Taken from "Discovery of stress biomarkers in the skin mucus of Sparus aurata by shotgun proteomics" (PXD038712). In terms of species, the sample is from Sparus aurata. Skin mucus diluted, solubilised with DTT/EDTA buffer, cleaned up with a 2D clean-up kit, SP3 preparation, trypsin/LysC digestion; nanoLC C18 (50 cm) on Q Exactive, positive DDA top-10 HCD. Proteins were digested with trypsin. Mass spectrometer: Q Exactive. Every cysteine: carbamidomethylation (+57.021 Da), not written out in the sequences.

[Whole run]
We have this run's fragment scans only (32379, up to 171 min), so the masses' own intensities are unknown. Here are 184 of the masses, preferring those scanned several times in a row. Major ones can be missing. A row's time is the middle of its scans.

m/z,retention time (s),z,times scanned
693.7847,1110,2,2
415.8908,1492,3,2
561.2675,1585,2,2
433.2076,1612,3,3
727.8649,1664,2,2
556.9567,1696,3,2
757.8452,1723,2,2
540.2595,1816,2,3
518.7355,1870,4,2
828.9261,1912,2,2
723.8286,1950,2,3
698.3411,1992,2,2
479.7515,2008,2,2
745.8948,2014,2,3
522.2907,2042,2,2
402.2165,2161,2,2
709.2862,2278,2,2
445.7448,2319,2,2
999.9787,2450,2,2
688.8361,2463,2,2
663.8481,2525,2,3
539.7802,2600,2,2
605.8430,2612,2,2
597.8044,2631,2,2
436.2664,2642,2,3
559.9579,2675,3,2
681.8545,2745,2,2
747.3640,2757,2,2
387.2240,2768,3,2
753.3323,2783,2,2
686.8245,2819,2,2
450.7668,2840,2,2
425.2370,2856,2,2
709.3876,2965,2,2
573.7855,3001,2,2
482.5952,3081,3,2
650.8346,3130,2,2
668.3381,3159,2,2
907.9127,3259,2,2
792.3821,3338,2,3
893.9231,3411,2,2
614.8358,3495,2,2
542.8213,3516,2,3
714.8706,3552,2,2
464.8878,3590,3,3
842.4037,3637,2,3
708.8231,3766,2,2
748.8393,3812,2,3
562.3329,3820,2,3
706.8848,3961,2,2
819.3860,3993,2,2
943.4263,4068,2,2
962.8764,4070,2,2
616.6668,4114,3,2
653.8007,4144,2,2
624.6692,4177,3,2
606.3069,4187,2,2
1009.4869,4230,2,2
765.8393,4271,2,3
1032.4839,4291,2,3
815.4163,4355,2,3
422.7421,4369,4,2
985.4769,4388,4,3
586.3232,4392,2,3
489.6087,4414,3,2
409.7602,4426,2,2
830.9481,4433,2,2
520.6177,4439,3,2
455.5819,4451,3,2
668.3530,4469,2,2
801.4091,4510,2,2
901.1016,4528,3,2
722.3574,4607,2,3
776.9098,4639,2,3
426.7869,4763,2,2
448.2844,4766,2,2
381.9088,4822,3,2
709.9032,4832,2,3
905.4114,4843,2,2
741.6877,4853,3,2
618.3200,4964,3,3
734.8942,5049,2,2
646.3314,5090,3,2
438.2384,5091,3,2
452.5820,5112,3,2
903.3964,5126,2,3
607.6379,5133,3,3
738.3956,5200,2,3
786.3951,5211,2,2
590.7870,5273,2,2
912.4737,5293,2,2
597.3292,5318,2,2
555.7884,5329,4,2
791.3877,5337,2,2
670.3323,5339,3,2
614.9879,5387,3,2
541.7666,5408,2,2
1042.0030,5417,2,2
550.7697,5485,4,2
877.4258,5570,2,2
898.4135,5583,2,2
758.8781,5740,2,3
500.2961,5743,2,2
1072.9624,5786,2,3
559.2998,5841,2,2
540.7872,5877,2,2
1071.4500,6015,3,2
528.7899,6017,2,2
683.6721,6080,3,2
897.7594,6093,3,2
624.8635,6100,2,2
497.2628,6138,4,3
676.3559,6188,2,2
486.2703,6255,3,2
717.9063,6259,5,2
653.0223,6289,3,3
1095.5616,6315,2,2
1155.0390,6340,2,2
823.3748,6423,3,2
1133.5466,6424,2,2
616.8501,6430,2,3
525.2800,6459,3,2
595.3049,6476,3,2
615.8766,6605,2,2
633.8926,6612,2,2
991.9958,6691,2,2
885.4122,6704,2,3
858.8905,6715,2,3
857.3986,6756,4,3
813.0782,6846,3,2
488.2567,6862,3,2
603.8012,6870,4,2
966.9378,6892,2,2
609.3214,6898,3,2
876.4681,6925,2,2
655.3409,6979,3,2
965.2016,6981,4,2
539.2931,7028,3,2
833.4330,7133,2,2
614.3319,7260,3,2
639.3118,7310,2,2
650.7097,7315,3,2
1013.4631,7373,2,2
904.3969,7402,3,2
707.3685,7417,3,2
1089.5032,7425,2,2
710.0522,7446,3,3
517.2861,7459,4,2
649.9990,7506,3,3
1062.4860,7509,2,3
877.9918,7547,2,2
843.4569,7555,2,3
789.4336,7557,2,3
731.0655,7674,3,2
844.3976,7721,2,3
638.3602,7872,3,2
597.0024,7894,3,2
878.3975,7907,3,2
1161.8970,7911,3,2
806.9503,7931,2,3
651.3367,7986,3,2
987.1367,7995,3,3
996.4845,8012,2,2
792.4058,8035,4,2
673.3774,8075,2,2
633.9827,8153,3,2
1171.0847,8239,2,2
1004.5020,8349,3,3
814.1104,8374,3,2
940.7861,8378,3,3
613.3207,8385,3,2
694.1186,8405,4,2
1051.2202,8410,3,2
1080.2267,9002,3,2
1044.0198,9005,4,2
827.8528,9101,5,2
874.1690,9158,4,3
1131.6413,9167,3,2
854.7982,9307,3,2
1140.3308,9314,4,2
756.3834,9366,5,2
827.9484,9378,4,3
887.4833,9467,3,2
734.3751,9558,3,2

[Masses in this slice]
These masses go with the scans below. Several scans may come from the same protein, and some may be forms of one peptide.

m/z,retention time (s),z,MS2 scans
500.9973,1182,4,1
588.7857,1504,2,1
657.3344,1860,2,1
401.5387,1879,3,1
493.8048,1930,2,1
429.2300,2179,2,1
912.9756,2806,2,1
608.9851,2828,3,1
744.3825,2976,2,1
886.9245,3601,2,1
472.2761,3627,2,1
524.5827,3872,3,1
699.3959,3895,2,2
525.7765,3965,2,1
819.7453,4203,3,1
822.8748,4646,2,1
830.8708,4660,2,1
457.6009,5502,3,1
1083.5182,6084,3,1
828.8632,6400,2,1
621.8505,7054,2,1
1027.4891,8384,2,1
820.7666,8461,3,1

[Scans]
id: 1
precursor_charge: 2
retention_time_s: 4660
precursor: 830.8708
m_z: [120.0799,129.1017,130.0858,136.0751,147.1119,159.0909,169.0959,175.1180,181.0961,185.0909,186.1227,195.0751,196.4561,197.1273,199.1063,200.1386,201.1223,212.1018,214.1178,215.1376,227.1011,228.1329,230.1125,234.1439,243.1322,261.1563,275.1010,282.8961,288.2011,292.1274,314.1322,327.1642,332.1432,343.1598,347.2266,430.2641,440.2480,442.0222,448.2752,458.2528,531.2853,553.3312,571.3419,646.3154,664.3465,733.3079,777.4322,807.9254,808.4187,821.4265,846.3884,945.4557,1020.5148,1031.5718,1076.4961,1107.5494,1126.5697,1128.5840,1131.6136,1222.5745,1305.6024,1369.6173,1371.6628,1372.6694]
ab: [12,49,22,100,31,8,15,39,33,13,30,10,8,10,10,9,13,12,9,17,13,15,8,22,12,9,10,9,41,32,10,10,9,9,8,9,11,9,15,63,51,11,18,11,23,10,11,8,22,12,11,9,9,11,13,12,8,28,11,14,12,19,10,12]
Assignments: 147.1119 y1 +K | 234.1439 y2 +S | 347.2266 y3 +L | 448.2752 y4 +T | 664.3465 y6 +SE | 777.4322 y7 +L | 1020.5148 y9 +DQ | 1107.5494 y10 +S | 1222.5745 y11 +D | 1369.6173 y12 +M[Oxidation] | 292.1274 b2 +YQ | 129.1017 y1-H2O | 130.0858 y1-NH3 | 430.2641 y4-H2O | 1305.6024 y12-CH4SO | 275.1010 b2-NH3 | 136.0751 immonium Y
Peptide matches:
1. YQM[Oxidation]DSDQLSETLSK	0.99
From: Envoplakin a (evpla, A0A671YGU6)

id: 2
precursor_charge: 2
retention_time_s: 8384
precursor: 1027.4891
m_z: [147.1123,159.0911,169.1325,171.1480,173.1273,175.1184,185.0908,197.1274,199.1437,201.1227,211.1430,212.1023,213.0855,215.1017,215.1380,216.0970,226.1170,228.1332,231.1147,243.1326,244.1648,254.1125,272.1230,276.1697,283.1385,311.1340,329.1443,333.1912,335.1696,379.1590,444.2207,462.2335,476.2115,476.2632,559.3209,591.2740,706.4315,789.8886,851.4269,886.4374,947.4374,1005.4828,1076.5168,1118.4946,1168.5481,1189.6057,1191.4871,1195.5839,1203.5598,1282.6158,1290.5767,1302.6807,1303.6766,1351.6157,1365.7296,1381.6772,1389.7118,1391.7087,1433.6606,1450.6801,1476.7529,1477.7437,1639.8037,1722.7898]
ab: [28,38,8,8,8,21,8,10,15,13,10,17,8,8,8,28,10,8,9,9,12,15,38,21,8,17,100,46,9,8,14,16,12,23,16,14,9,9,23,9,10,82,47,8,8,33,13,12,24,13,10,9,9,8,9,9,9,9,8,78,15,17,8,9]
Assignments: 147.1123 y1 +K | 333.1912 y2 +W | 462.2335 y3 +E | 591.2740 y4 +E | 851.4269 y6 +FL | 1168.5481 y9 +TTD | 1450.6801 y12 +PNA | 789.8886 y13++ +K | 215.1017 b2 +[Acetyl]-AT | 272.1230 b3 +G | 329.1443 b4 +G | 476.2115 b5 +F | 886.4374 b9 | 1203.5598 b12 +TTD | 444.2207 y3-H2O | 1433.6606 y12-NH3 | 254.1125 b3-H2O | 311.1340 b4-H2O | 212.1023 int. PN | 215.1380 int. LE-CO | 216.0970 int. TGG | 243.1326 int. LE | 276.1697 int. FK | 283.1385 int. PNA | 159.0911 immonium W
Peptide matches:
1. [Acetyl]-ATGGFKPNATTDFLEEWK	0.90
From: PRKC, apoptosis, WT1, regulator (PAWR, A0A671XCL4)
Another precursor seems to contribute: VVSQYSSLLAPMSVDAVMR (2+, m/z 1027.03): 175.1184 y1 | 199.1437 b2 | 476.2632 y4 | 1005.4828 y9 | 1076.5168 y10 | 1189.6057 y11 | 1302.6807 y12 | 1389.7118 y13 | 1476.7529 y14 | 1639.8037 y15

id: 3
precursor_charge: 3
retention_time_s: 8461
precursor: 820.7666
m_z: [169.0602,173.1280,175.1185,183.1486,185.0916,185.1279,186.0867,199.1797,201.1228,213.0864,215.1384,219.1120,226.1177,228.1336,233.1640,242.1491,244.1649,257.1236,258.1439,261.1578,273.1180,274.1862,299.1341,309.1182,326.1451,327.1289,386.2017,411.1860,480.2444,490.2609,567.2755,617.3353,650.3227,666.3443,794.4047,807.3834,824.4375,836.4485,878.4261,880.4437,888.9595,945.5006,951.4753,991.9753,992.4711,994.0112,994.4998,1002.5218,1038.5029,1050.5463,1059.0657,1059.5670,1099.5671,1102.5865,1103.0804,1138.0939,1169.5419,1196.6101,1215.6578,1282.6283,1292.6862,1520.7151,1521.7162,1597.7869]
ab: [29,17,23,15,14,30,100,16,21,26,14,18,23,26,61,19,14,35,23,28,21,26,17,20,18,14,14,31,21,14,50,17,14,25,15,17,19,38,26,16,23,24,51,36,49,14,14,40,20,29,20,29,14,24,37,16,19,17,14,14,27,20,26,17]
Assignments: 480.2444 y4 | 567.2755 y5 +S | 666.3443 y6 +V | 836.4485 y8 +GL | 951.4753 y9 +D | 1050.5463 y10 +V | 1292.6862 y12 +NK | 824.4375 y15++ +NQI | 888.9595 y16++ +E | 945.5006 y17++ +L | 1002.5218 y18++ +N | 1059.0657 y19++ +L | 1102.5865 y20++ +S | 1138.0939 y21++ +A | 186.0867 b2 +AN | 257.1236 b3 +A | 1282.6283 b12 | 258.1439 y2-H2O | 880.4437 y16-NH3++ | 994.0112 y18-NH3++ | 169.0602 b2-NH3 | 326.1451 b4-H2O | 327.1289 b4-NH3 | 173.1280 int. SL-CO | 201.1228 int. SL | 228.1336 int. LN | 242.1491 int. QI | 273.1180 int. NAS | 386.2017 int. NASL | 1059.5670 y19++ M+1 | 1103.0804 y20++ M+1
Peptide matches:
1. ANASLNLENQINKVDGLVSGFEK	0.99
From: Envoplakin a (evpla, A0A671YGU6)

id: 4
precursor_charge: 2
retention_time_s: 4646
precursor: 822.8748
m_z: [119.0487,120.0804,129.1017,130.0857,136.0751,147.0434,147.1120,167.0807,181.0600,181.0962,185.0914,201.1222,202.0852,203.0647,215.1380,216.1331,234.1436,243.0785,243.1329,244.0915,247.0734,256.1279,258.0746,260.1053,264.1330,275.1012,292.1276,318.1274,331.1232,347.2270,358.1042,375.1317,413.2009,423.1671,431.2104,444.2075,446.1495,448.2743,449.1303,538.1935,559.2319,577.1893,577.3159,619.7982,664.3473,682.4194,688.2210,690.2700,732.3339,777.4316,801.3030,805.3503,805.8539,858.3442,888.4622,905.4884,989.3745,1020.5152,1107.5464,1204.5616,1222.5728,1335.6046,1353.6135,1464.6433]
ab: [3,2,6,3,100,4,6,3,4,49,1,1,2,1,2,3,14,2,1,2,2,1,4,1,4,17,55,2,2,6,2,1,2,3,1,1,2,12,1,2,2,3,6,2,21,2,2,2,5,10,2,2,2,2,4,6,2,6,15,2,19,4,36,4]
Against scan 1, this peptide measures about 15.99 Da lighter. The peaks in common include scan 1's y2, y3, y4, y6, y7, y9, y10 and y11. Moved by the same mass: that scan's y12 to 1353.6135.
Assignments: 147.1120 y1 +K | 234.1436 y2 +S | 347.2270 y3 +L | 448.2743 y4 +T | 577.3159 y5 +E | 664.3473 y6 +S | 777.4316 y7 +L | 905.4884 y8 +Q | 1020.5152 y9 +D | 1107.5464 y10 +S | 1222.5728 y11 +D | 1353.6135 y12 +M | 292.1276 b2 +YQ | 423.1671 b3 +M | 538.1935 b4 +D | 129.1017 y1-H2O | 130.0857 y1-NH3 | 216.1331 y2-H2O | 888.4622 y8-NH3 | 1204.5616 y11-H2O | 1335.6046 y12-H2O | 1464.6433 y13-NH3 | 732.3339 y13-H2O++ | 275.1012 b2-NH3 | 264.1330 a2 | 201.1222 int. LS | 203.0647 int. DS | 215.1380 int. TL | 244.0915 int. DQ | 247.0734 int. MD | 260.1053 int. QM | 318.1274 int. SET | 331.1232 int. SDQ | 375.1317 int. QMD | 431.2104 int. LSET | 444.2075 int. SDQL | 446.1495 int. DSDQ | 449.1303 int. MDSD | 136.0751 immonium Y
Peptide matches:
1. YQMDSDQLSETLSK	0.99
From: Envoplakin a (evpla, A0A671YGU6)

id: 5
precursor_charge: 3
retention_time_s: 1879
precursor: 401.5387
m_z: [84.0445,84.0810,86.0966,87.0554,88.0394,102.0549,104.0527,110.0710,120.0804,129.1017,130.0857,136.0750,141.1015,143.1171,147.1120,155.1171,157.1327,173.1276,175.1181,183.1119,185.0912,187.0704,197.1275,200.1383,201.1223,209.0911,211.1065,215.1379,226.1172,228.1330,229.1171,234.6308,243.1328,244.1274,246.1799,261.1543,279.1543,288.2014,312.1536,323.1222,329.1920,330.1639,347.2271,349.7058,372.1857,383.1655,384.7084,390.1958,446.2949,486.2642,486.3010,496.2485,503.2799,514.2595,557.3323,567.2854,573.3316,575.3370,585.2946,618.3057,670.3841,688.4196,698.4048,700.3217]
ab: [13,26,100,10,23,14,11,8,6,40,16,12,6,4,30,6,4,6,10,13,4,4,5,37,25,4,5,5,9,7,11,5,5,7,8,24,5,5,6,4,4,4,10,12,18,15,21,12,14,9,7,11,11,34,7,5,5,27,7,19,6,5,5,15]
Assignments: 147.1120 y1 +K | 261.1543 y2 +N | 390.1958 y3 +E | 503.2799 y4 +L | 618.3057 y5 +D | 514.2595 b4 | 585.2946 b5 +A | 700.3217 b6 +D | 129.1017 y1-H2O | 130.0857 y1-NH3 | 244.1274 y2-NH3 | 372.1857 y3-H2O | 383.1655 b3-H2O | 496.2485 b4-H2O | 567.2854 b5-H2O | 102.0549 a1 | 486.2642 a4 | 187.0704 int. AD | 201.1223 int. DL-CO | 215.1379 int. LE-CO | 229.1171 int. DL | 243.1328 int. LE | 84.0445 immonium E-H2O | 84.0810 immonium K-NH3 | 86.0966 immonium L/I | 87.0554 immonium N | 88.0394 immonium D
Peptide matches:
1. ERDLADLENK	0.99
From: Envoplakin a (evpla, A0A671YGU6)
Another precursor seems to contribute: NLEVTVK (2+, m/z 401.74): 228.1330 b2 | 246.1799 y2 | 347.2271 y3 | 446.2949 y4 | 575.3370 y5 | 688.4196 y6

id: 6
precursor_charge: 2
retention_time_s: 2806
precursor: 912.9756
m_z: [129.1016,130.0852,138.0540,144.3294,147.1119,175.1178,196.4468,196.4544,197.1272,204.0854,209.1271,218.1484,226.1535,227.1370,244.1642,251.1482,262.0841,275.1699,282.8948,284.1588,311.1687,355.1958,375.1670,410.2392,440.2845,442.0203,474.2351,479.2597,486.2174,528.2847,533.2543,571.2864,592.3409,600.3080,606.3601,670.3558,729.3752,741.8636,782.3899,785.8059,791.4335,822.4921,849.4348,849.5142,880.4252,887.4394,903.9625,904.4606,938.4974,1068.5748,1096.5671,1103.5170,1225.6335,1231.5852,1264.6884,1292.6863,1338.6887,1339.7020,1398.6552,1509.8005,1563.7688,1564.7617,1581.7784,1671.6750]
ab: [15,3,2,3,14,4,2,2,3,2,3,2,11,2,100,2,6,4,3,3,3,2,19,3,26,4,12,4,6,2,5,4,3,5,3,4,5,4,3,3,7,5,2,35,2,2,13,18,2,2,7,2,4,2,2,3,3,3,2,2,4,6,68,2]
Assignments: 147.1119 y1 +K | 244.1642 y2 +P | 533.2543 y5 +SSD | 729.3752 y7 +PV | 887.4394 y9 +SA | 1225.6335 y12 +PQL | 791.4335 y15++ +ISR | 600.3080 b5 | 938.4974 b8 +PQL | 1096.5671 b10 +SA | 1292.6863 b12 +PV | 1581.7784 b15 +SSD | 129.1016 y1-H2O | 130.0852 y1-NH3 | 226.1535 y2-H2O | 227.1370 y2-NH3 | 1563.7688 b15-H2O | 1564.7617 b15-NH3 | 1068.5748 a10 | 1264.6884 a12 | 903.9625 precursor-H2O++ | 904.4606 precursor-NH3++ | 197.1272 int. PV | 284.1588 int. PVS | 355.1958 int. SAPV | 486.2174 int. PVSSD
Peptide matches:
1. QDISRPQLSAPVSSDPK	0.90
From: Envoplakin a (evpla, A0A671YGU6)

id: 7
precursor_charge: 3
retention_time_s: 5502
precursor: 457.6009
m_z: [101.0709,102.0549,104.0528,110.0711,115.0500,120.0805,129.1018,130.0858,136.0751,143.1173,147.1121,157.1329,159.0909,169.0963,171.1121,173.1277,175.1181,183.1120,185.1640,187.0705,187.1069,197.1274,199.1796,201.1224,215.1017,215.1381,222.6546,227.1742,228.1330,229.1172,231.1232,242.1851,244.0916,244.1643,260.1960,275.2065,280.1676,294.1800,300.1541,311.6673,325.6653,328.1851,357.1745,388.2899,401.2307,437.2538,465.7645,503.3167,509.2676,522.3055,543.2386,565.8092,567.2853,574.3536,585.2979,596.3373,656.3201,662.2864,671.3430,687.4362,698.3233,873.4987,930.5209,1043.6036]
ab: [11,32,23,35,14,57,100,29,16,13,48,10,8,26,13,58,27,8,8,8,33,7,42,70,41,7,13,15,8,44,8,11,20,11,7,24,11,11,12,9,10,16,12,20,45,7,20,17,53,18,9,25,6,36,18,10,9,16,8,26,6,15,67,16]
Assignments: 147.1121 y1 +K | 275.2065 y2 +K | 388.2899 y3 +I | 503.3167 y4 +D | 574.3536 y5 +A | 687.4362 y6 +L | 873.4987 y8 +GE | 437.2538 y8++ | 930.5209 y9 +G | 465.7645 y9++ | 1043.6036 y10 +L | 522.3055 y10++ | 215.1017 b2 +VD | 328.1851 b3 +L | 129.1018 y1-H2O | 130.0858 y1-NH3 | 187.1069 a2 | 228.1330 int. LGG | 244.0916 int. GGE | 300.1541 int. GEL | 357.1745 int. LGGE | 102.0549 immonium E
Peptide matches:
1. VDLLGGELADIKK	0.99
From: Envoplakin a (evpla, A0A671YGU6)

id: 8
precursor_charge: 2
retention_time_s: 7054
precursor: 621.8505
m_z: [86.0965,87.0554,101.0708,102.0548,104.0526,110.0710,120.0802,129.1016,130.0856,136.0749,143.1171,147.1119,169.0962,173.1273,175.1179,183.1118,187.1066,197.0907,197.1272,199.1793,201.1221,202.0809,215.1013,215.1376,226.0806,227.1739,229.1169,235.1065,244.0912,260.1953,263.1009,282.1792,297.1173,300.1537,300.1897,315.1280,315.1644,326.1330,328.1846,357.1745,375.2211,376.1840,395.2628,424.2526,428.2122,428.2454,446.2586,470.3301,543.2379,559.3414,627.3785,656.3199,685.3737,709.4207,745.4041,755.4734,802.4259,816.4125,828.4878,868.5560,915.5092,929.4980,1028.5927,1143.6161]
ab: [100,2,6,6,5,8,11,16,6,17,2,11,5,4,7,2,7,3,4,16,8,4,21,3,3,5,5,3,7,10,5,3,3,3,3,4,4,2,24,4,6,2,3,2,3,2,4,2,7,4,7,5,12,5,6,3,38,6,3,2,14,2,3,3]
Relative to scan 7, the neutral mass is about 128.09 Da lighter. Shared peaks include that scan's b2, b3 and y1. Shifted by that mass: scan 7's y3 to 260.1953 (y2 here), y4 to 375.2211 (y3 here), y5 to 446.2586 (y4 here), y6 to 559.3414 (y5 here), y8 to 745.4041 (y7 here).
Assignments: 147.1119 y1 +K | 260.1953 y2 +I | 375.2211 y3 +D | 446.2586 y4 +A | 559.3414 y5 +L | 745.4041 y7 +GE | 802.4259 y8 +G | 915.5092 y9 +L | 1028.5927 y10 +L | 1143.6161 y11 +D | 215.1013 b2 +VD | 328.1846 b3 +L | 129.1016 y1-H2O | 130.0856 y1-NH3 | 428.2454 y4-H2O | 197.0907 b2-H2O | 187.1066 a2 | 300.1897 a3 | 199.1793 int. LL-CO | 201.1221 int. DL-CO | 226.0806 int. GGE-H2O | 227.1739 int. LL | 229.1169 int. DL | 244.0912 int. GGE | 300.1537 int. GEL | 357.1745 int. LGGE | 86.0965 immonium L/I | 102.0548 immonium E
Peptide matches:
1. VDLLGGELADIK	0.99
From: Envoplakin a (evpla, A0A671YGU6)

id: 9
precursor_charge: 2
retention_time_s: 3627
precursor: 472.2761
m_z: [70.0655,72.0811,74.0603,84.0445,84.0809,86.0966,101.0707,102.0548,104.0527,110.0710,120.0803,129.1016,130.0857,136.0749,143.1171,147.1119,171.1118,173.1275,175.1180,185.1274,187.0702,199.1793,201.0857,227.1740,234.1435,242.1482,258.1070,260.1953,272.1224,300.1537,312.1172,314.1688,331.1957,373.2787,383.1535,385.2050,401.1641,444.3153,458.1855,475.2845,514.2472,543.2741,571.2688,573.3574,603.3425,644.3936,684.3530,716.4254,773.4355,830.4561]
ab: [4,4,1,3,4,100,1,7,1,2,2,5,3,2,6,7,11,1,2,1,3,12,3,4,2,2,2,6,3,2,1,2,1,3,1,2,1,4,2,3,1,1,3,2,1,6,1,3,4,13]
Assignments: 147.1119 y1 +K | 260.1953 y2 +L | 373.2787 y3 +L | 444.3153 y4 +A | 573.3574 y5 +E | 644.3936 y6 +A | 773.4355 y7 +E | 830.4561 y8 +G | 171.1118 b2 +LG | 300.1537 b3 +E | 571.2688 b6 +AEA | 684.3530 b7 +L | 129.1016 y1-H2O | 130.0857 y1-NH3 | 143.1171 a2 | 543.2741 a6 | 185.1274 int. AL | 187.0702 int. GE | 199.1793 int. LL-CO | 201.0857 int. EA | 227.1740 int. LL | 258.1070 int. GEA | 272.1224 int. AEA | 314.1688 int. EAL | 385.2050 int. AEAL | 401.1641 int. EAEA | 84.0445 immonium E-H2O | 84.0809 immonium K-NH3 | 86.0966 immonium L/I | 102.0548 immonium E
Peptide matches:
1. LGEAEALLK	0.99
From: Envoplakin a (evpla, A0A671YGU6)

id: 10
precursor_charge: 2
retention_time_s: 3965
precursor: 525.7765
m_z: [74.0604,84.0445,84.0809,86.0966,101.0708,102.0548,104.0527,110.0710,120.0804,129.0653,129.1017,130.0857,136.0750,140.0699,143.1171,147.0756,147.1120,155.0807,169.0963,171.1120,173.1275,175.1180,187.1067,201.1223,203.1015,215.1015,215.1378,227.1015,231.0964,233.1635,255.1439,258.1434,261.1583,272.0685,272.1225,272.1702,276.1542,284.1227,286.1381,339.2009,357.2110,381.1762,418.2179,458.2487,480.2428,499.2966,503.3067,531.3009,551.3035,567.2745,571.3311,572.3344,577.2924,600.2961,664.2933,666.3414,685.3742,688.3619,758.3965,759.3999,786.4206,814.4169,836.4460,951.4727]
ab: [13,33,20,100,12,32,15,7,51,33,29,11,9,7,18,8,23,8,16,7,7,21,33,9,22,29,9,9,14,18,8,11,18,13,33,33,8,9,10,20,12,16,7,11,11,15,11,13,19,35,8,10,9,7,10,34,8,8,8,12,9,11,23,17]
Against scan 3, this peptide measures about 1409.74 Da lighter. Shared peaks include that scan's y4, y5, y6, y8 and y9.
Assignments: 147.1120 y1 +K | 276.1542 y2 +E | 480.2428 y4 +GF | 567.2745 y5 +S | 666.3414 y6 +V | 836.4460 y8 +GL | 951.4727 y9 +D | 215.1015 b2 +VD | 272.1225 b3 +G | 129.1017 y1-H2O | 130.0857 y1-NH3 | 258.1434 y2-H2O | 187.1067 a2 | 286.1381 int. DGL | 357.2110 int. GLVS | 84.0445 immonium E-H2O | 84.0809 immonium K-NH3 | 86.0966 immonium L/I | 102.0548 immonium E | 120.0804 immonium F
Peptide matches:
1. VDGLVSGFEK	0.99
From: Envoplakin a (evpla, A0A671YGU6)

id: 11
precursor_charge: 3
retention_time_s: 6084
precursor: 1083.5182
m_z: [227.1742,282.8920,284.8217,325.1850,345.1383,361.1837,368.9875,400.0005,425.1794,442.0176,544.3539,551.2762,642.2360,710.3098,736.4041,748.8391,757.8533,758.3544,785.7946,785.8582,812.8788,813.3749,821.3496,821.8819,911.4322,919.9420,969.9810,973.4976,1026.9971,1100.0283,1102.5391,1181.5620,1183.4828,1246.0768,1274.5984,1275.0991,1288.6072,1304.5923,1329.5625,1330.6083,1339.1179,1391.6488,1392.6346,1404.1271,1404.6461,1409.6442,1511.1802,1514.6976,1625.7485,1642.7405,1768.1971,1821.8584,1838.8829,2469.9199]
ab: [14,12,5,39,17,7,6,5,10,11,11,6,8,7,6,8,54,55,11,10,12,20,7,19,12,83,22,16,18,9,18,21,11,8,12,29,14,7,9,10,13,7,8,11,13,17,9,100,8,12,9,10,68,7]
Assignments: none
Peptide matches: unidentified

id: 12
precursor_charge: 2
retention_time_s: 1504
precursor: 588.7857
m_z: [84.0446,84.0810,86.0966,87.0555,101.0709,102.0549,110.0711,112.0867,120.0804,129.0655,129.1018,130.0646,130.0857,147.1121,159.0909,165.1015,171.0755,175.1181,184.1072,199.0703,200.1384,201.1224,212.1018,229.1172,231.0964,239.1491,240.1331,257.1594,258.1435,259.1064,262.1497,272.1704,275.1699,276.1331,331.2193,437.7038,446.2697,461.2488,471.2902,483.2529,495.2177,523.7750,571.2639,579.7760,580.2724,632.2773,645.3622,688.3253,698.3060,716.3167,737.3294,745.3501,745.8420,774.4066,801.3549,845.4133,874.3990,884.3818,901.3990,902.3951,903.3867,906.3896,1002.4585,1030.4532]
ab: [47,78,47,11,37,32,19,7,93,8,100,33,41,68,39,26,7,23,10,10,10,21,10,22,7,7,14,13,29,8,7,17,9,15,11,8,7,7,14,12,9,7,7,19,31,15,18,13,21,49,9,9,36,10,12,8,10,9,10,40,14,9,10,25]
Assignments: 147.1121 y1 +K | 275.1699 y2 +Q | 461.2488 y3 +W | 716.3167 b6 | 902.3951 b7 +W | 1030.4532 b8 +Q | 129.1018 y1-H2O | 130.0857 y1-NH3 | 257.1594 y2-H2O | 258.1435 y2-NH3 | 199.0703 b2-H2O | 698.3060 b6-H2O | 884.3818 b7-H2O | 102.0549 a1 | 688.3253 a6 | 874.3990 a7 | 1002.4585 a8 | 579.7760 precursor-H2O++ | 580.2724 precursor-NH3++ | 84.0446 immonium E-H2O | 84.0810 immonium K-NH3 | 101.0709 immonium Q | 112.0867 immonium R-NH3 | 159.0909 immonium W
Peptide matches:
1. ESVRDEWQK	0.90
From: Envoplakin a (evpla, A0A671YGU6)

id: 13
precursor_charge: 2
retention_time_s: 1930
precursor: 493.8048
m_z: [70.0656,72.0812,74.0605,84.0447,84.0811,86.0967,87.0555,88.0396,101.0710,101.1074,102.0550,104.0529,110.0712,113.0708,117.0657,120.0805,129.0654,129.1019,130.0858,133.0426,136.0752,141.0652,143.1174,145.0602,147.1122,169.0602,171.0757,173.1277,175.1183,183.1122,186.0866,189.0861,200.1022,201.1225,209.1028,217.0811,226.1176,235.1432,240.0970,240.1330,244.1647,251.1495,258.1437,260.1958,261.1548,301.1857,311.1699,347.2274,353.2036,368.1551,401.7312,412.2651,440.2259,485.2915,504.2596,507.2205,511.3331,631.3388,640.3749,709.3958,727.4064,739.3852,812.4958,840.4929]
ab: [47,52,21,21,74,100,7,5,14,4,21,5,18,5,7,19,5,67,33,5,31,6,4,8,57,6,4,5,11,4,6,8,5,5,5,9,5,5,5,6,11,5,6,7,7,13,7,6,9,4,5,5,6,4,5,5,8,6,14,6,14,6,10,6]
Assignments: 147.1122 y1 +K | 260.1958 y2 +L | 347.2274 y3 +S | 412.2651 b4 | 511.3331 b5 +V | 640.3749 b6 +E | 727.4064 b7 +S | 840.4929 b8 +L | 129.1019 y1-H2O | 130.0858 y1-NH3 | 709.3958 b7-H2O | 812.4958 a8 | 485.2915 precursor-NH3++ | 72.0812 immonium V | 84.0447 immonium E-H2O | 84.0811 immonium K-NH3 | 86.0967 immonium L/I | 101.1074 immonium K | 102.0550 immonium E
Peptide matches:
1. RAALVESLK	0.99
From: Envoplakin a (evpla, A0A671YGU6)

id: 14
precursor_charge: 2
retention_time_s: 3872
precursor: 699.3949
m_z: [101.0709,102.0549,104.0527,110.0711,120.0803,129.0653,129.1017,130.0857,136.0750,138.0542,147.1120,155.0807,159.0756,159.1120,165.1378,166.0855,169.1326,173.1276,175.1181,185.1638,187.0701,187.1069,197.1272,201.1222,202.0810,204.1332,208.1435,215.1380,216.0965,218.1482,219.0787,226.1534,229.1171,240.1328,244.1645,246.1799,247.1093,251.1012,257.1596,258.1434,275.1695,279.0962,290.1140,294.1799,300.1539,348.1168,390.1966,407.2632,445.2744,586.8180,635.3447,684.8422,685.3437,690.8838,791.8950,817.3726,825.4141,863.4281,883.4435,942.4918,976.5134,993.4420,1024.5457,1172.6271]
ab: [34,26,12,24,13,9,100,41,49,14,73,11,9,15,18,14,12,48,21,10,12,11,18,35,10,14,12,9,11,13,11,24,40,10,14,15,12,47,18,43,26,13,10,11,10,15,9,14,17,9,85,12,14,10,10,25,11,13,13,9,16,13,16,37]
Assignments: 147.1120 y1 +K | 275.1695 y2 +Q | 445.2744 y4 +AV | 863.4281 y8 | 976.5134 y9 +L | 1172.6271 y11 +PV | 586.8180 y11++ | 635.3447 y12++ +P | 226.1534 b2 +KP | 1024.5457 b10 | 129.1017 y1-H2O | 130.0857 y1-NH3 | 257.1596 y2-H2O | 258.1434 y2-NH3 | 208.1435 b2-H2O | 690.8838 precursor-NH3++ | 294.1799 int. PPV | 407.2632 int. PPVL | 101.0709 immonium Q | 104.0527 immonium M
Peptide matches:
1. KPPVLTMADAVQK	0.99
From: Envoplakin a (evpla, A0A671YGU6)

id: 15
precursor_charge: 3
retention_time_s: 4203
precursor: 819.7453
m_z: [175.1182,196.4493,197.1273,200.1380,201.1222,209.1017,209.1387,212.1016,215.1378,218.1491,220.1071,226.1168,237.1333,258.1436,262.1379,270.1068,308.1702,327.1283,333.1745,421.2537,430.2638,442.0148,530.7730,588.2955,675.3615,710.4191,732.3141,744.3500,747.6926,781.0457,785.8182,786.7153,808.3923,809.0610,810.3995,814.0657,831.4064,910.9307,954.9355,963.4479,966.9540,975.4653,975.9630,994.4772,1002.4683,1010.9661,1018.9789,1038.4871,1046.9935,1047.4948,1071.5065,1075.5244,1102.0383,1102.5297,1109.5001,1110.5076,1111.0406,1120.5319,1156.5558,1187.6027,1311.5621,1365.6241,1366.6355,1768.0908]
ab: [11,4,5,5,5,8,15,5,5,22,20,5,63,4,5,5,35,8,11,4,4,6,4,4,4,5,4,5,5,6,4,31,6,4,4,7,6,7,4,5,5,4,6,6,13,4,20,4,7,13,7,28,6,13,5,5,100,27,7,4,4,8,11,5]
Assignments: 218.1491 y2 +AK | 333.1745 y3 +D | 1187.6027 y10 | 810.3995 y13++ +RFE | 975.4653 y16++ +ESN | 1018.9789 y17++ +S | 1075.5244 y18++ +I | 1111.0406 y19++ +A | 786.7153 y20+++ +H | 237.1333 b2 +VH | 308.1702 b3 +A | 421.2537 b4 +I | 1120.5319 b19++ | 200.1380 y2-H2O | 201.1222 y2-NH3 | 966.9540 y16-NH3++ | 1102.0383 y19-H2O++ | 1102.5297 y19-NH3++ | 209.1387 a2 | 814.0657 precursor-NH3+++ | 209.1017 int. HA | 975.9630 y16++ M+1
Peptide matches:
1. VHAISESNRFEAEIRQEQDAK	0.90
From: EF-hand domain family, member D2 (EFHD2, A0A671TVG7)

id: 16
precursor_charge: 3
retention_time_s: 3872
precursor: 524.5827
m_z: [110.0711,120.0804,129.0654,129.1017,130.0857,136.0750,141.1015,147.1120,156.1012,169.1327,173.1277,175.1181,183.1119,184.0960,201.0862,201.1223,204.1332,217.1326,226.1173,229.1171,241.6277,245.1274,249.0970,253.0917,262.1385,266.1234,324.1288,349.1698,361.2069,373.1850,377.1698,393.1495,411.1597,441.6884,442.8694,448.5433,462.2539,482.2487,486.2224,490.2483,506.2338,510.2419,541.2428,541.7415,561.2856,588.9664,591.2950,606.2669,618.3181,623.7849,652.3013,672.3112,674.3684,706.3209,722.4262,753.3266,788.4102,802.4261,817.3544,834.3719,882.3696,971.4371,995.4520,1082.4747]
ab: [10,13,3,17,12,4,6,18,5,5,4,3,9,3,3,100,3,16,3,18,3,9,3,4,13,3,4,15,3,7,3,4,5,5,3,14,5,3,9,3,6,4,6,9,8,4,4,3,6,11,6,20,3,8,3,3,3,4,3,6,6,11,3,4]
Assignments: 147.1120 y1 +K | 262.1385 y2 +D | 349.1698 y3 +S | 462.2539 y4 +I | 591.2950 y5 +E | 706.3209 y6 +D | 834.3719 y7 +Q | 971.4371 y8 +H | 486.2224 y8++ | 623.7849 y10++ +FQ | 672.3112 y11++ +P | 448.5433 y11+++ | 229.1171 b2 +DL | 129.1017 y1-H2O | 130.0857 y1-NH3 | 817.3544 y7-NH3 | 1082.4747 y9-NH3 | 541.2428 y9-H2O++ | 541.7415 y9-NH3++ | 201.1223 a2 | 217.1326 int. PF-CO | 245.1274 int. PF | 266.1234 int. QH | 373.1850 int. PFQ | 510.2419 int. PFQH | 753.3266 int. PFQHQD | 110.0711 immonium H | 120.0804 immonium F
Peptide matches:
1. DLPFQHQDEISDK	0.99
From: Envoplakin a (evpla, A0A671YGU6)

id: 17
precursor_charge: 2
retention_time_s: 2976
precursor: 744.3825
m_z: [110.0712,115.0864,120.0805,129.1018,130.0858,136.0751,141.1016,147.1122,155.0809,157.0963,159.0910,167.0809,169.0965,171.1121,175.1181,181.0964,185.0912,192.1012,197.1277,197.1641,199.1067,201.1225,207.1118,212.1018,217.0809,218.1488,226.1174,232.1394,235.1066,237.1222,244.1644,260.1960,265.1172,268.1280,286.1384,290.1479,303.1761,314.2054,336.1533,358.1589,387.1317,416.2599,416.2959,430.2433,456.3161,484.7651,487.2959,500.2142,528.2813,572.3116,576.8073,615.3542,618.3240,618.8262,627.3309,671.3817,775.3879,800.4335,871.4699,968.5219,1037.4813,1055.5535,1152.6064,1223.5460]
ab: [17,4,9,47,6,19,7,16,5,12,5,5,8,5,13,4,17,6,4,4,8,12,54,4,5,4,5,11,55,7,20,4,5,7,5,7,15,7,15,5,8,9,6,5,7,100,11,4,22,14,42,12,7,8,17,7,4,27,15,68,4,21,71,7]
Assignments: 175.1181 y1 +R | 232.1394 y2 +G | 303.1761 y3 +A | 416.2599 y4 +I | 487.2959 y5 +A | 615.3542 y6 +Q | 800.4335 y8 +GQ | 871.4699 y9 +A | 968.5219 y10 +P | 484.7651 y10++ | 1055.5535 y11 +S | 528.2813 y11++ | 1152.6064 y12 +P | 576.8073 y12++ | 627.3309 y13++ +T | 235.1066 b2 +SF | 336.1533 b3 +T | 618.3240 y13-H2O++ | 207.1118 a2 | 141.1016 int. PA-CO | 157.0963 int. PS-CO | 167.0809 int. PS-H2O | 169.0965 int. PA | 171.1121 int. TP-CO | 181.0964 int. TP-H2O | 185.0912 int. PS | 199.1067 int. TP | 226.1174 int. PAG | 268.1280 int. TPS-H2O | 286.1384 int. TPS | 120.0805 immonium F | 618.8262 y13-H2O++ M+1
Peptide matches:
1. SFTPSPAGQQAIAGR	0.99
From: Nuclear pore complex protein Nup153 (ptdss1b, A0A671U210)

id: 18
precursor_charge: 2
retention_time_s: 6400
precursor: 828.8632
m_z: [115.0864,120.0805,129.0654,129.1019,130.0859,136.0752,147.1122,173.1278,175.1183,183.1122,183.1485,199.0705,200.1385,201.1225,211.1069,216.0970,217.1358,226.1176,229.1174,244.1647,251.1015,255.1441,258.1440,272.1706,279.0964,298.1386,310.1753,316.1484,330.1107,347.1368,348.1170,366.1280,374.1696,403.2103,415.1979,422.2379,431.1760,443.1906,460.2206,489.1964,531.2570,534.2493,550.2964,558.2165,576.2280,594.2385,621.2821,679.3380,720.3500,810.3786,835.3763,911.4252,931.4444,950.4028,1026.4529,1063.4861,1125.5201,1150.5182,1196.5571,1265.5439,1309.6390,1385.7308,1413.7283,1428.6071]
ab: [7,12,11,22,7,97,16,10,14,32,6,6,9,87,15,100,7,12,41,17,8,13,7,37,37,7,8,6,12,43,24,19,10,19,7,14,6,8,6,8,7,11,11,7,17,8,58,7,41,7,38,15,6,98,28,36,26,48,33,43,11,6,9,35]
Assignments: 175.1183 y1 +R | 272.1706 y2 +P | 403.2103 y3 +M | 534.2493 y4 +M | 621.2821 y5 +S | 720.3500 y6 +V | 835.3763 y7 +D | 950.4028 y8 +D | 1063.4861 y9 +I | 1150.5182 y10 +S | 1265.5439 y11 +D | 1428.6071 y12 +Y | 229.1174 b2 +EV | 594.2385 b5 +YDS | 255.1441 y2-NH3 | 211.1069 b2-H2O | 374.1696 b3-H2O | 489.1964 b4-H2O | 576.2280 b5-H2O | 201.1225 a2 | 251.1015 int. YD-CO | 279.0964 int. YD | 298.1386 int. DSI-H2O | 316.1484 int. DSI | 348.1170 int. YDS-H2O | 366.1280 int. YDS | 431.1760 int. DSID | 136.0752 immonium Y
Peptide matches:
1. EVYDSIDDVSMMPR	0.99
From: Envoplakin a (evpla, A0A671YGU6)
Another precursor seems to contribute: TNMLAVDTMEQFQK (2+, m/z 828.39): 147.1122 y1 | 216.0970 b2 | 347.1368 b3 | 422.2379 y3 | 460.2206 b4 | 531.2570 b5 | 550.2964 y4 | 679.3380 y5 | 810.3786 y6 | 911.4252 y7 | 1026.4529 y8 | 1125.5201 y9 | 1196.5571 y10 | 1309.6390 y11

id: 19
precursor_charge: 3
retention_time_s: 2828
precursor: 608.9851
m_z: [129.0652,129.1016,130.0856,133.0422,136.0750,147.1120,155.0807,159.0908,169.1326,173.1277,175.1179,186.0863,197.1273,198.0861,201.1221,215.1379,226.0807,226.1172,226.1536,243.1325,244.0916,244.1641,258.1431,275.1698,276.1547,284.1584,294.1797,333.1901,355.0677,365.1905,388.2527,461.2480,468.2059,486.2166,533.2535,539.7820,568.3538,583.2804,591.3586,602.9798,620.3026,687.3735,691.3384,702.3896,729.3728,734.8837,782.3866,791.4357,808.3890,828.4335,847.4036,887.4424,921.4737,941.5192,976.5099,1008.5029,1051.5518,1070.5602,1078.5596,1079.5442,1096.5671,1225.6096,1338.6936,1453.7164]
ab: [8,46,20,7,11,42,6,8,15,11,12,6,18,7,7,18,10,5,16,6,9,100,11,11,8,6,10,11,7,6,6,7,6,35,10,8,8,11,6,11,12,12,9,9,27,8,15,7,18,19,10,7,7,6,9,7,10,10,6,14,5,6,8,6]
Same neutral mass as scan 6, at another charge and at about the same time. Shared peaks include that scan's b10, y1, y2, y5, y7, y9 and y15++.
Assignments: 147.1120 y1 +K | 244.1641 y2 +P | 533.2535 y5 +SSD | 729.3728 y7 +PV | 365.1905 y7++ | 887.4424 y9 +SA | 734.8837 y14++ | 791.4357 y15++ +I | 244.0916 b2 +QD | 1096.5671 b10 | 129.1016 y1-H2O | 130.0856 y1-NH3 | 226.1536 y2-H2O | 226.0807 b2-H2O | 583.2804 b5-NH3 | 808.3890 b7-NH3 | 921.4737 b8-NH3 | 1008.5029 b9-NH3 | 1078.5596 b10-H2O | 1079.5442 b10-NH3 | 539.7820 b10-H2O++ | 782.3866 b15-H2O++ | 602.9798 precursor-H2O+++ | 169.1326 int. PV-CO | 173.1277 int. IS-CO | 197.1273 int. PV | 201.1221 int. IS | 226.1172 int. PQ | 284.1584 int. PVS | 486.2166 int. PVSSD
Peptide matches:
1. QDISRPQLSAPVSSDPK	0.90
From: Envoplakin a (evpla, A0A671YGU6)

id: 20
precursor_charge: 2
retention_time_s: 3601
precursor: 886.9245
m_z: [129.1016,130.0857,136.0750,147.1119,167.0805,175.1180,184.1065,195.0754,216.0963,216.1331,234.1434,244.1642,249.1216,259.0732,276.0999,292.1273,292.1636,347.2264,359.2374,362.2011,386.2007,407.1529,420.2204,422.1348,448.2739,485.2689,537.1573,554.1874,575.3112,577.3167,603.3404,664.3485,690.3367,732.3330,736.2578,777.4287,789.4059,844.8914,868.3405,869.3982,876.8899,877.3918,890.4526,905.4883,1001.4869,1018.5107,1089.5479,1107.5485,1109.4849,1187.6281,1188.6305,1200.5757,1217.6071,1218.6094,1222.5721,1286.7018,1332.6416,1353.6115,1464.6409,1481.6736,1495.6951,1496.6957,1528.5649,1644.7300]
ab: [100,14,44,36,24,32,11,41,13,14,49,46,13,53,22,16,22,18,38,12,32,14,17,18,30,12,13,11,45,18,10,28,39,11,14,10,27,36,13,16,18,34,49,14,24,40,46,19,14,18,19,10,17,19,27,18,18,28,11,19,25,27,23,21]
Relative to scan 4, the neutral mass is about 128.10 Da heavier. Recurring here: that scan's y4, y5, y6, y7, y8, y10, y11 and y12. Shifted by that mass: scan 4's b2 to 420.2204 (b3 here).
Assignments: 147.1119 y1 +K | 234.1434 y2 +S | 347.2264 y3 +L | 448.2739 y4 +T | 577.3167 y5 +E | 664.3485 y6 +S | 777.4287 y7 +L | 905.4883 y8 +Q | 1107.5485 y10 +SD | 1222.5721 y11 +D | 1353.6115 y12 +M | 1481.6736 y13 +Q | 1644.7300 y14 +Y | 292.1636 b2 +KY | 420.2204 b3 +Q | 868.3405 b7 | 1109.4849 b9 +QL | 129.1016 y1-H2O | 130.0857 y1-NH3 | 216.1331 y2-H2O | 1464.6409 y13-NH3 | 732.3330 y13-H2O++ | 136.0750 immonium Y
Peptide matches:
1. KYQMDSDQLSETLSK	0.99
From: Envoplakin a (evpla, A0A671YGU6)
Another precursor seems to contribute: QM[Oxidation]YDQAQTVDTDALR (2+, m/z 885.90): 175.1180 y1 | 276.0999 b2 | 359.2374 y3 | 554.1874 b4 | 575.3112 y5 | 690.3367 y6 | 789.4059 y7 | 890.4526 y8 | 1018.5107 y9 | 1089.5479 y10 | 1217.6071 y11 | 1495.6951 y13

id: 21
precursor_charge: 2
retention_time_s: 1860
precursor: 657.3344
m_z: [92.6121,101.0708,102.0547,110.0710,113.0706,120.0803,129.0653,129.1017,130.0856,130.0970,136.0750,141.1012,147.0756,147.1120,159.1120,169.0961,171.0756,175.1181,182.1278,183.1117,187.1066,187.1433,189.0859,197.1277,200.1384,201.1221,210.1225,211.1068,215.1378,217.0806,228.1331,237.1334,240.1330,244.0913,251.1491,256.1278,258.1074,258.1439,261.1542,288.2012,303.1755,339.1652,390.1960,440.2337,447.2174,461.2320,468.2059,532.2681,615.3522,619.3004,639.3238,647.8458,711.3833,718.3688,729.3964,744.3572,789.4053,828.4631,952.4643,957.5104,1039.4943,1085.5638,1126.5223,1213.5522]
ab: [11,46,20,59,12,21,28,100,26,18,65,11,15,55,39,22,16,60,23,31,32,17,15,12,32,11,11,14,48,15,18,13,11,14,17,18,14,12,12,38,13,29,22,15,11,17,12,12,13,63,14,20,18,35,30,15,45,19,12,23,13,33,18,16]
Assignments: 147.1120 y1 +K | 390.1960 y4 +GDA | 461.2320 y5 +A | 129.1017 y1-H2O | 130.0856 y1-NH3 | 200.1384 y2-H2O | 201.1221 y2-NH3 | 169.0961 b2-NH3 | 110.0710 immonium H
Peptide matches:
1. KGLHTVCGAGDAK	0.70
From: Homogentisate 1,2-dioxygenase (HGD, A0A671WGN9), if the peptide is right

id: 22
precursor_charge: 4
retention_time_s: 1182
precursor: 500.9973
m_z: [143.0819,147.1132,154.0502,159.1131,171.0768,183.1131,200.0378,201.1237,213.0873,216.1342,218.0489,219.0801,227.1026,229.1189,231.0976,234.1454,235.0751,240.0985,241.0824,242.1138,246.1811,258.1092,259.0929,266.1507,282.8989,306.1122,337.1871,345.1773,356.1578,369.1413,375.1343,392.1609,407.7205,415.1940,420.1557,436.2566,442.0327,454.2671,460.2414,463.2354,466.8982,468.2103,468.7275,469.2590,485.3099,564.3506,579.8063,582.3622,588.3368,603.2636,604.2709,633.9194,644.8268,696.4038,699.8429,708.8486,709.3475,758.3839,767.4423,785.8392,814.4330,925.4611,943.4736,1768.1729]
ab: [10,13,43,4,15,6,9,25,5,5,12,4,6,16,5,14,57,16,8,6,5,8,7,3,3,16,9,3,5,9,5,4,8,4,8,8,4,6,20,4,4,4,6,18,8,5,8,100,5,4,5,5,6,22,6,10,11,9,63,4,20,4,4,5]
Assignments: 147.1132 y1 +K | 234.1454 y2 +S | 460.2414 y4 +PE | 588.3368 y5 +K | 814.4330 y7 +PE | 407.7205 y7++ | 943.4736 y8 +E | 579.8063 y10++ +SK | 708.8486 y12++ +EE | 758.3839 y13++ +V | 229.1189 b2 +VE | 216.1342 y2-H2O | 345.1773 y3-H2O | 925.4611 y8-H2O | 463.2354 y8-H2O++ | 699.8429 y12-H2O++ | 468.2103 b4-H2O | 201.1237 a2 | 709.3475 y12++ M+1
Peptide matches:
1. VEEQVEESKEPEKPESK	0.99
From: Cell division cycle and apoptosis regulator protein 1 (CCAR1, A0A671YMD9)
Another precursor seems to contribute: SM[Oxidation]ANPPAAVK (2+, m/z 501.26): 235.0751 b2 | 246.1811 y2 | 306.1122 b3 | 420.1557 b4 | 485.3099 y5 | 582.3622 y6 | 696.4038 y7 | 767.4423 y8

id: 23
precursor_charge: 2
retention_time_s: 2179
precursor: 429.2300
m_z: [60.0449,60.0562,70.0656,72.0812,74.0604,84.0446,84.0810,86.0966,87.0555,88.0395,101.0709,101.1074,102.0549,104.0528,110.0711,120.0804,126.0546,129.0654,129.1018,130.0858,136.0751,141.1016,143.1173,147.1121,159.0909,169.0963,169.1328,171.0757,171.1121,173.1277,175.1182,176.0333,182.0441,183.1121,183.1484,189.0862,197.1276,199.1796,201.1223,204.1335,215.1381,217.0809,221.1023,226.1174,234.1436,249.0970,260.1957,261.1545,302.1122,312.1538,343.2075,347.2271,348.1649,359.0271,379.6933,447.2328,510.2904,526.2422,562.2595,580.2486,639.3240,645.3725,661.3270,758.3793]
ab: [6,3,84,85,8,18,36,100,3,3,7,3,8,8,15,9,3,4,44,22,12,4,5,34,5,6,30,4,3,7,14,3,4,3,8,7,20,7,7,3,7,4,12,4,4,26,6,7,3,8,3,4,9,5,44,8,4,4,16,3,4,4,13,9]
Assignments: 147.1121 y1 +K | 261.1545 y2 +N | 447.2328 y3 +W | 562.2595 y4 +D | 661.3270 y5 +V | 758.3793 y6 +P | 379.6933 y6++ | 197.1276 b2 +VP | 129.1018 y1-H2O | 130.0858 y1-NH3 | 169.1328 a2 | 302.1122 int. DW | 312.1538 int. PVD | 70.0656 immonium P | 72.0812 immonium V | 84.0810 immonium K-NH3 | 87.0555 immonium N | 88.0395 immonium D | 101.1074 immonium K | 159.0909 immonium W
Peptide matches:
1. VPVDWNK	0.90
2. [Gln->pyro-Glu]-QHVYSLK	0.05
The fragments do not clearly separate these candidates.
From: Plastin-3 (PLS3, A0A671X3K8)

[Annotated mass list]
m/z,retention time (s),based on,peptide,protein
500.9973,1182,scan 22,VEEQVEESKEPEKPESK,CCAR1
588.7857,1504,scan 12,ESVRDEWQK,evpla
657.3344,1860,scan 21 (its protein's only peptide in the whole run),KGLHTVCGAGDAK (uncertain),"HGD, if the peptide is right (rests on one peptide)"
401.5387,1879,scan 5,ERDLADLENK,evpla
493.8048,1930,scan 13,RAALVESLK,evpla
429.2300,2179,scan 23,VPVDWNK,PLS3
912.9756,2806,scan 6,QDISRPQLSAPVSSDPK,evpla
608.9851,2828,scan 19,QDISRPQLSAPVSSDPK,evpla
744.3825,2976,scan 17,SFTPSPAGQQAIAGR,ptdss1b
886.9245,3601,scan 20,KYQMDSDQLSETLSK,evpla
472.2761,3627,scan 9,LGEAEALLK,evpla
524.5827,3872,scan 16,DLPFQHQDEISDK,evpla
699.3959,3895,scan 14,KPPVLTMADAVQK,evpla
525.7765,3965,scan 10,VDGLVSGFEK,evpla
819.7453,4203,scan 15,VHAISESNRFEAEIRQEQDAK,EFHD2
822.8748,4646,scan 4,YQMDSDQLSETLSK,evpla
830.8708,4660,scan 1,YQM[Oxidation]DSDQLSETLSK,evpla
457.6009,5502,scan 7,VDLLGGELADIKK,evpla
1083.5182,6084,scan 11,unlabelled,-
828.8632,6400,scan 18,EVYDSIDDVSMMPR,evpla
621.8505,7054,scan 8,VDLLGGELADIK,evpla
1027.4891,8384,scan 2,[Acetyl]-ATGGFKPNATTDFLEEWK,PAWR
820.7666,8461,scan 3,ANASLNLENQINKVDGLVSGFEK,evpla

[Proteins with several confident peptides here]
- Scans 1, 3, 4, 5, 6, 7, 8, 9, 10, 12, 13, 14, 16, 18, 19 and 20: 14 peptides of Envoplakin a (evpla, A0A671YGU6). These scans cover residues 59-80, 120-133, 296-304, 324-338, 460-472, 474-482, 486-502, 607-629, 818-830 and 942-951 of its 1991 residues.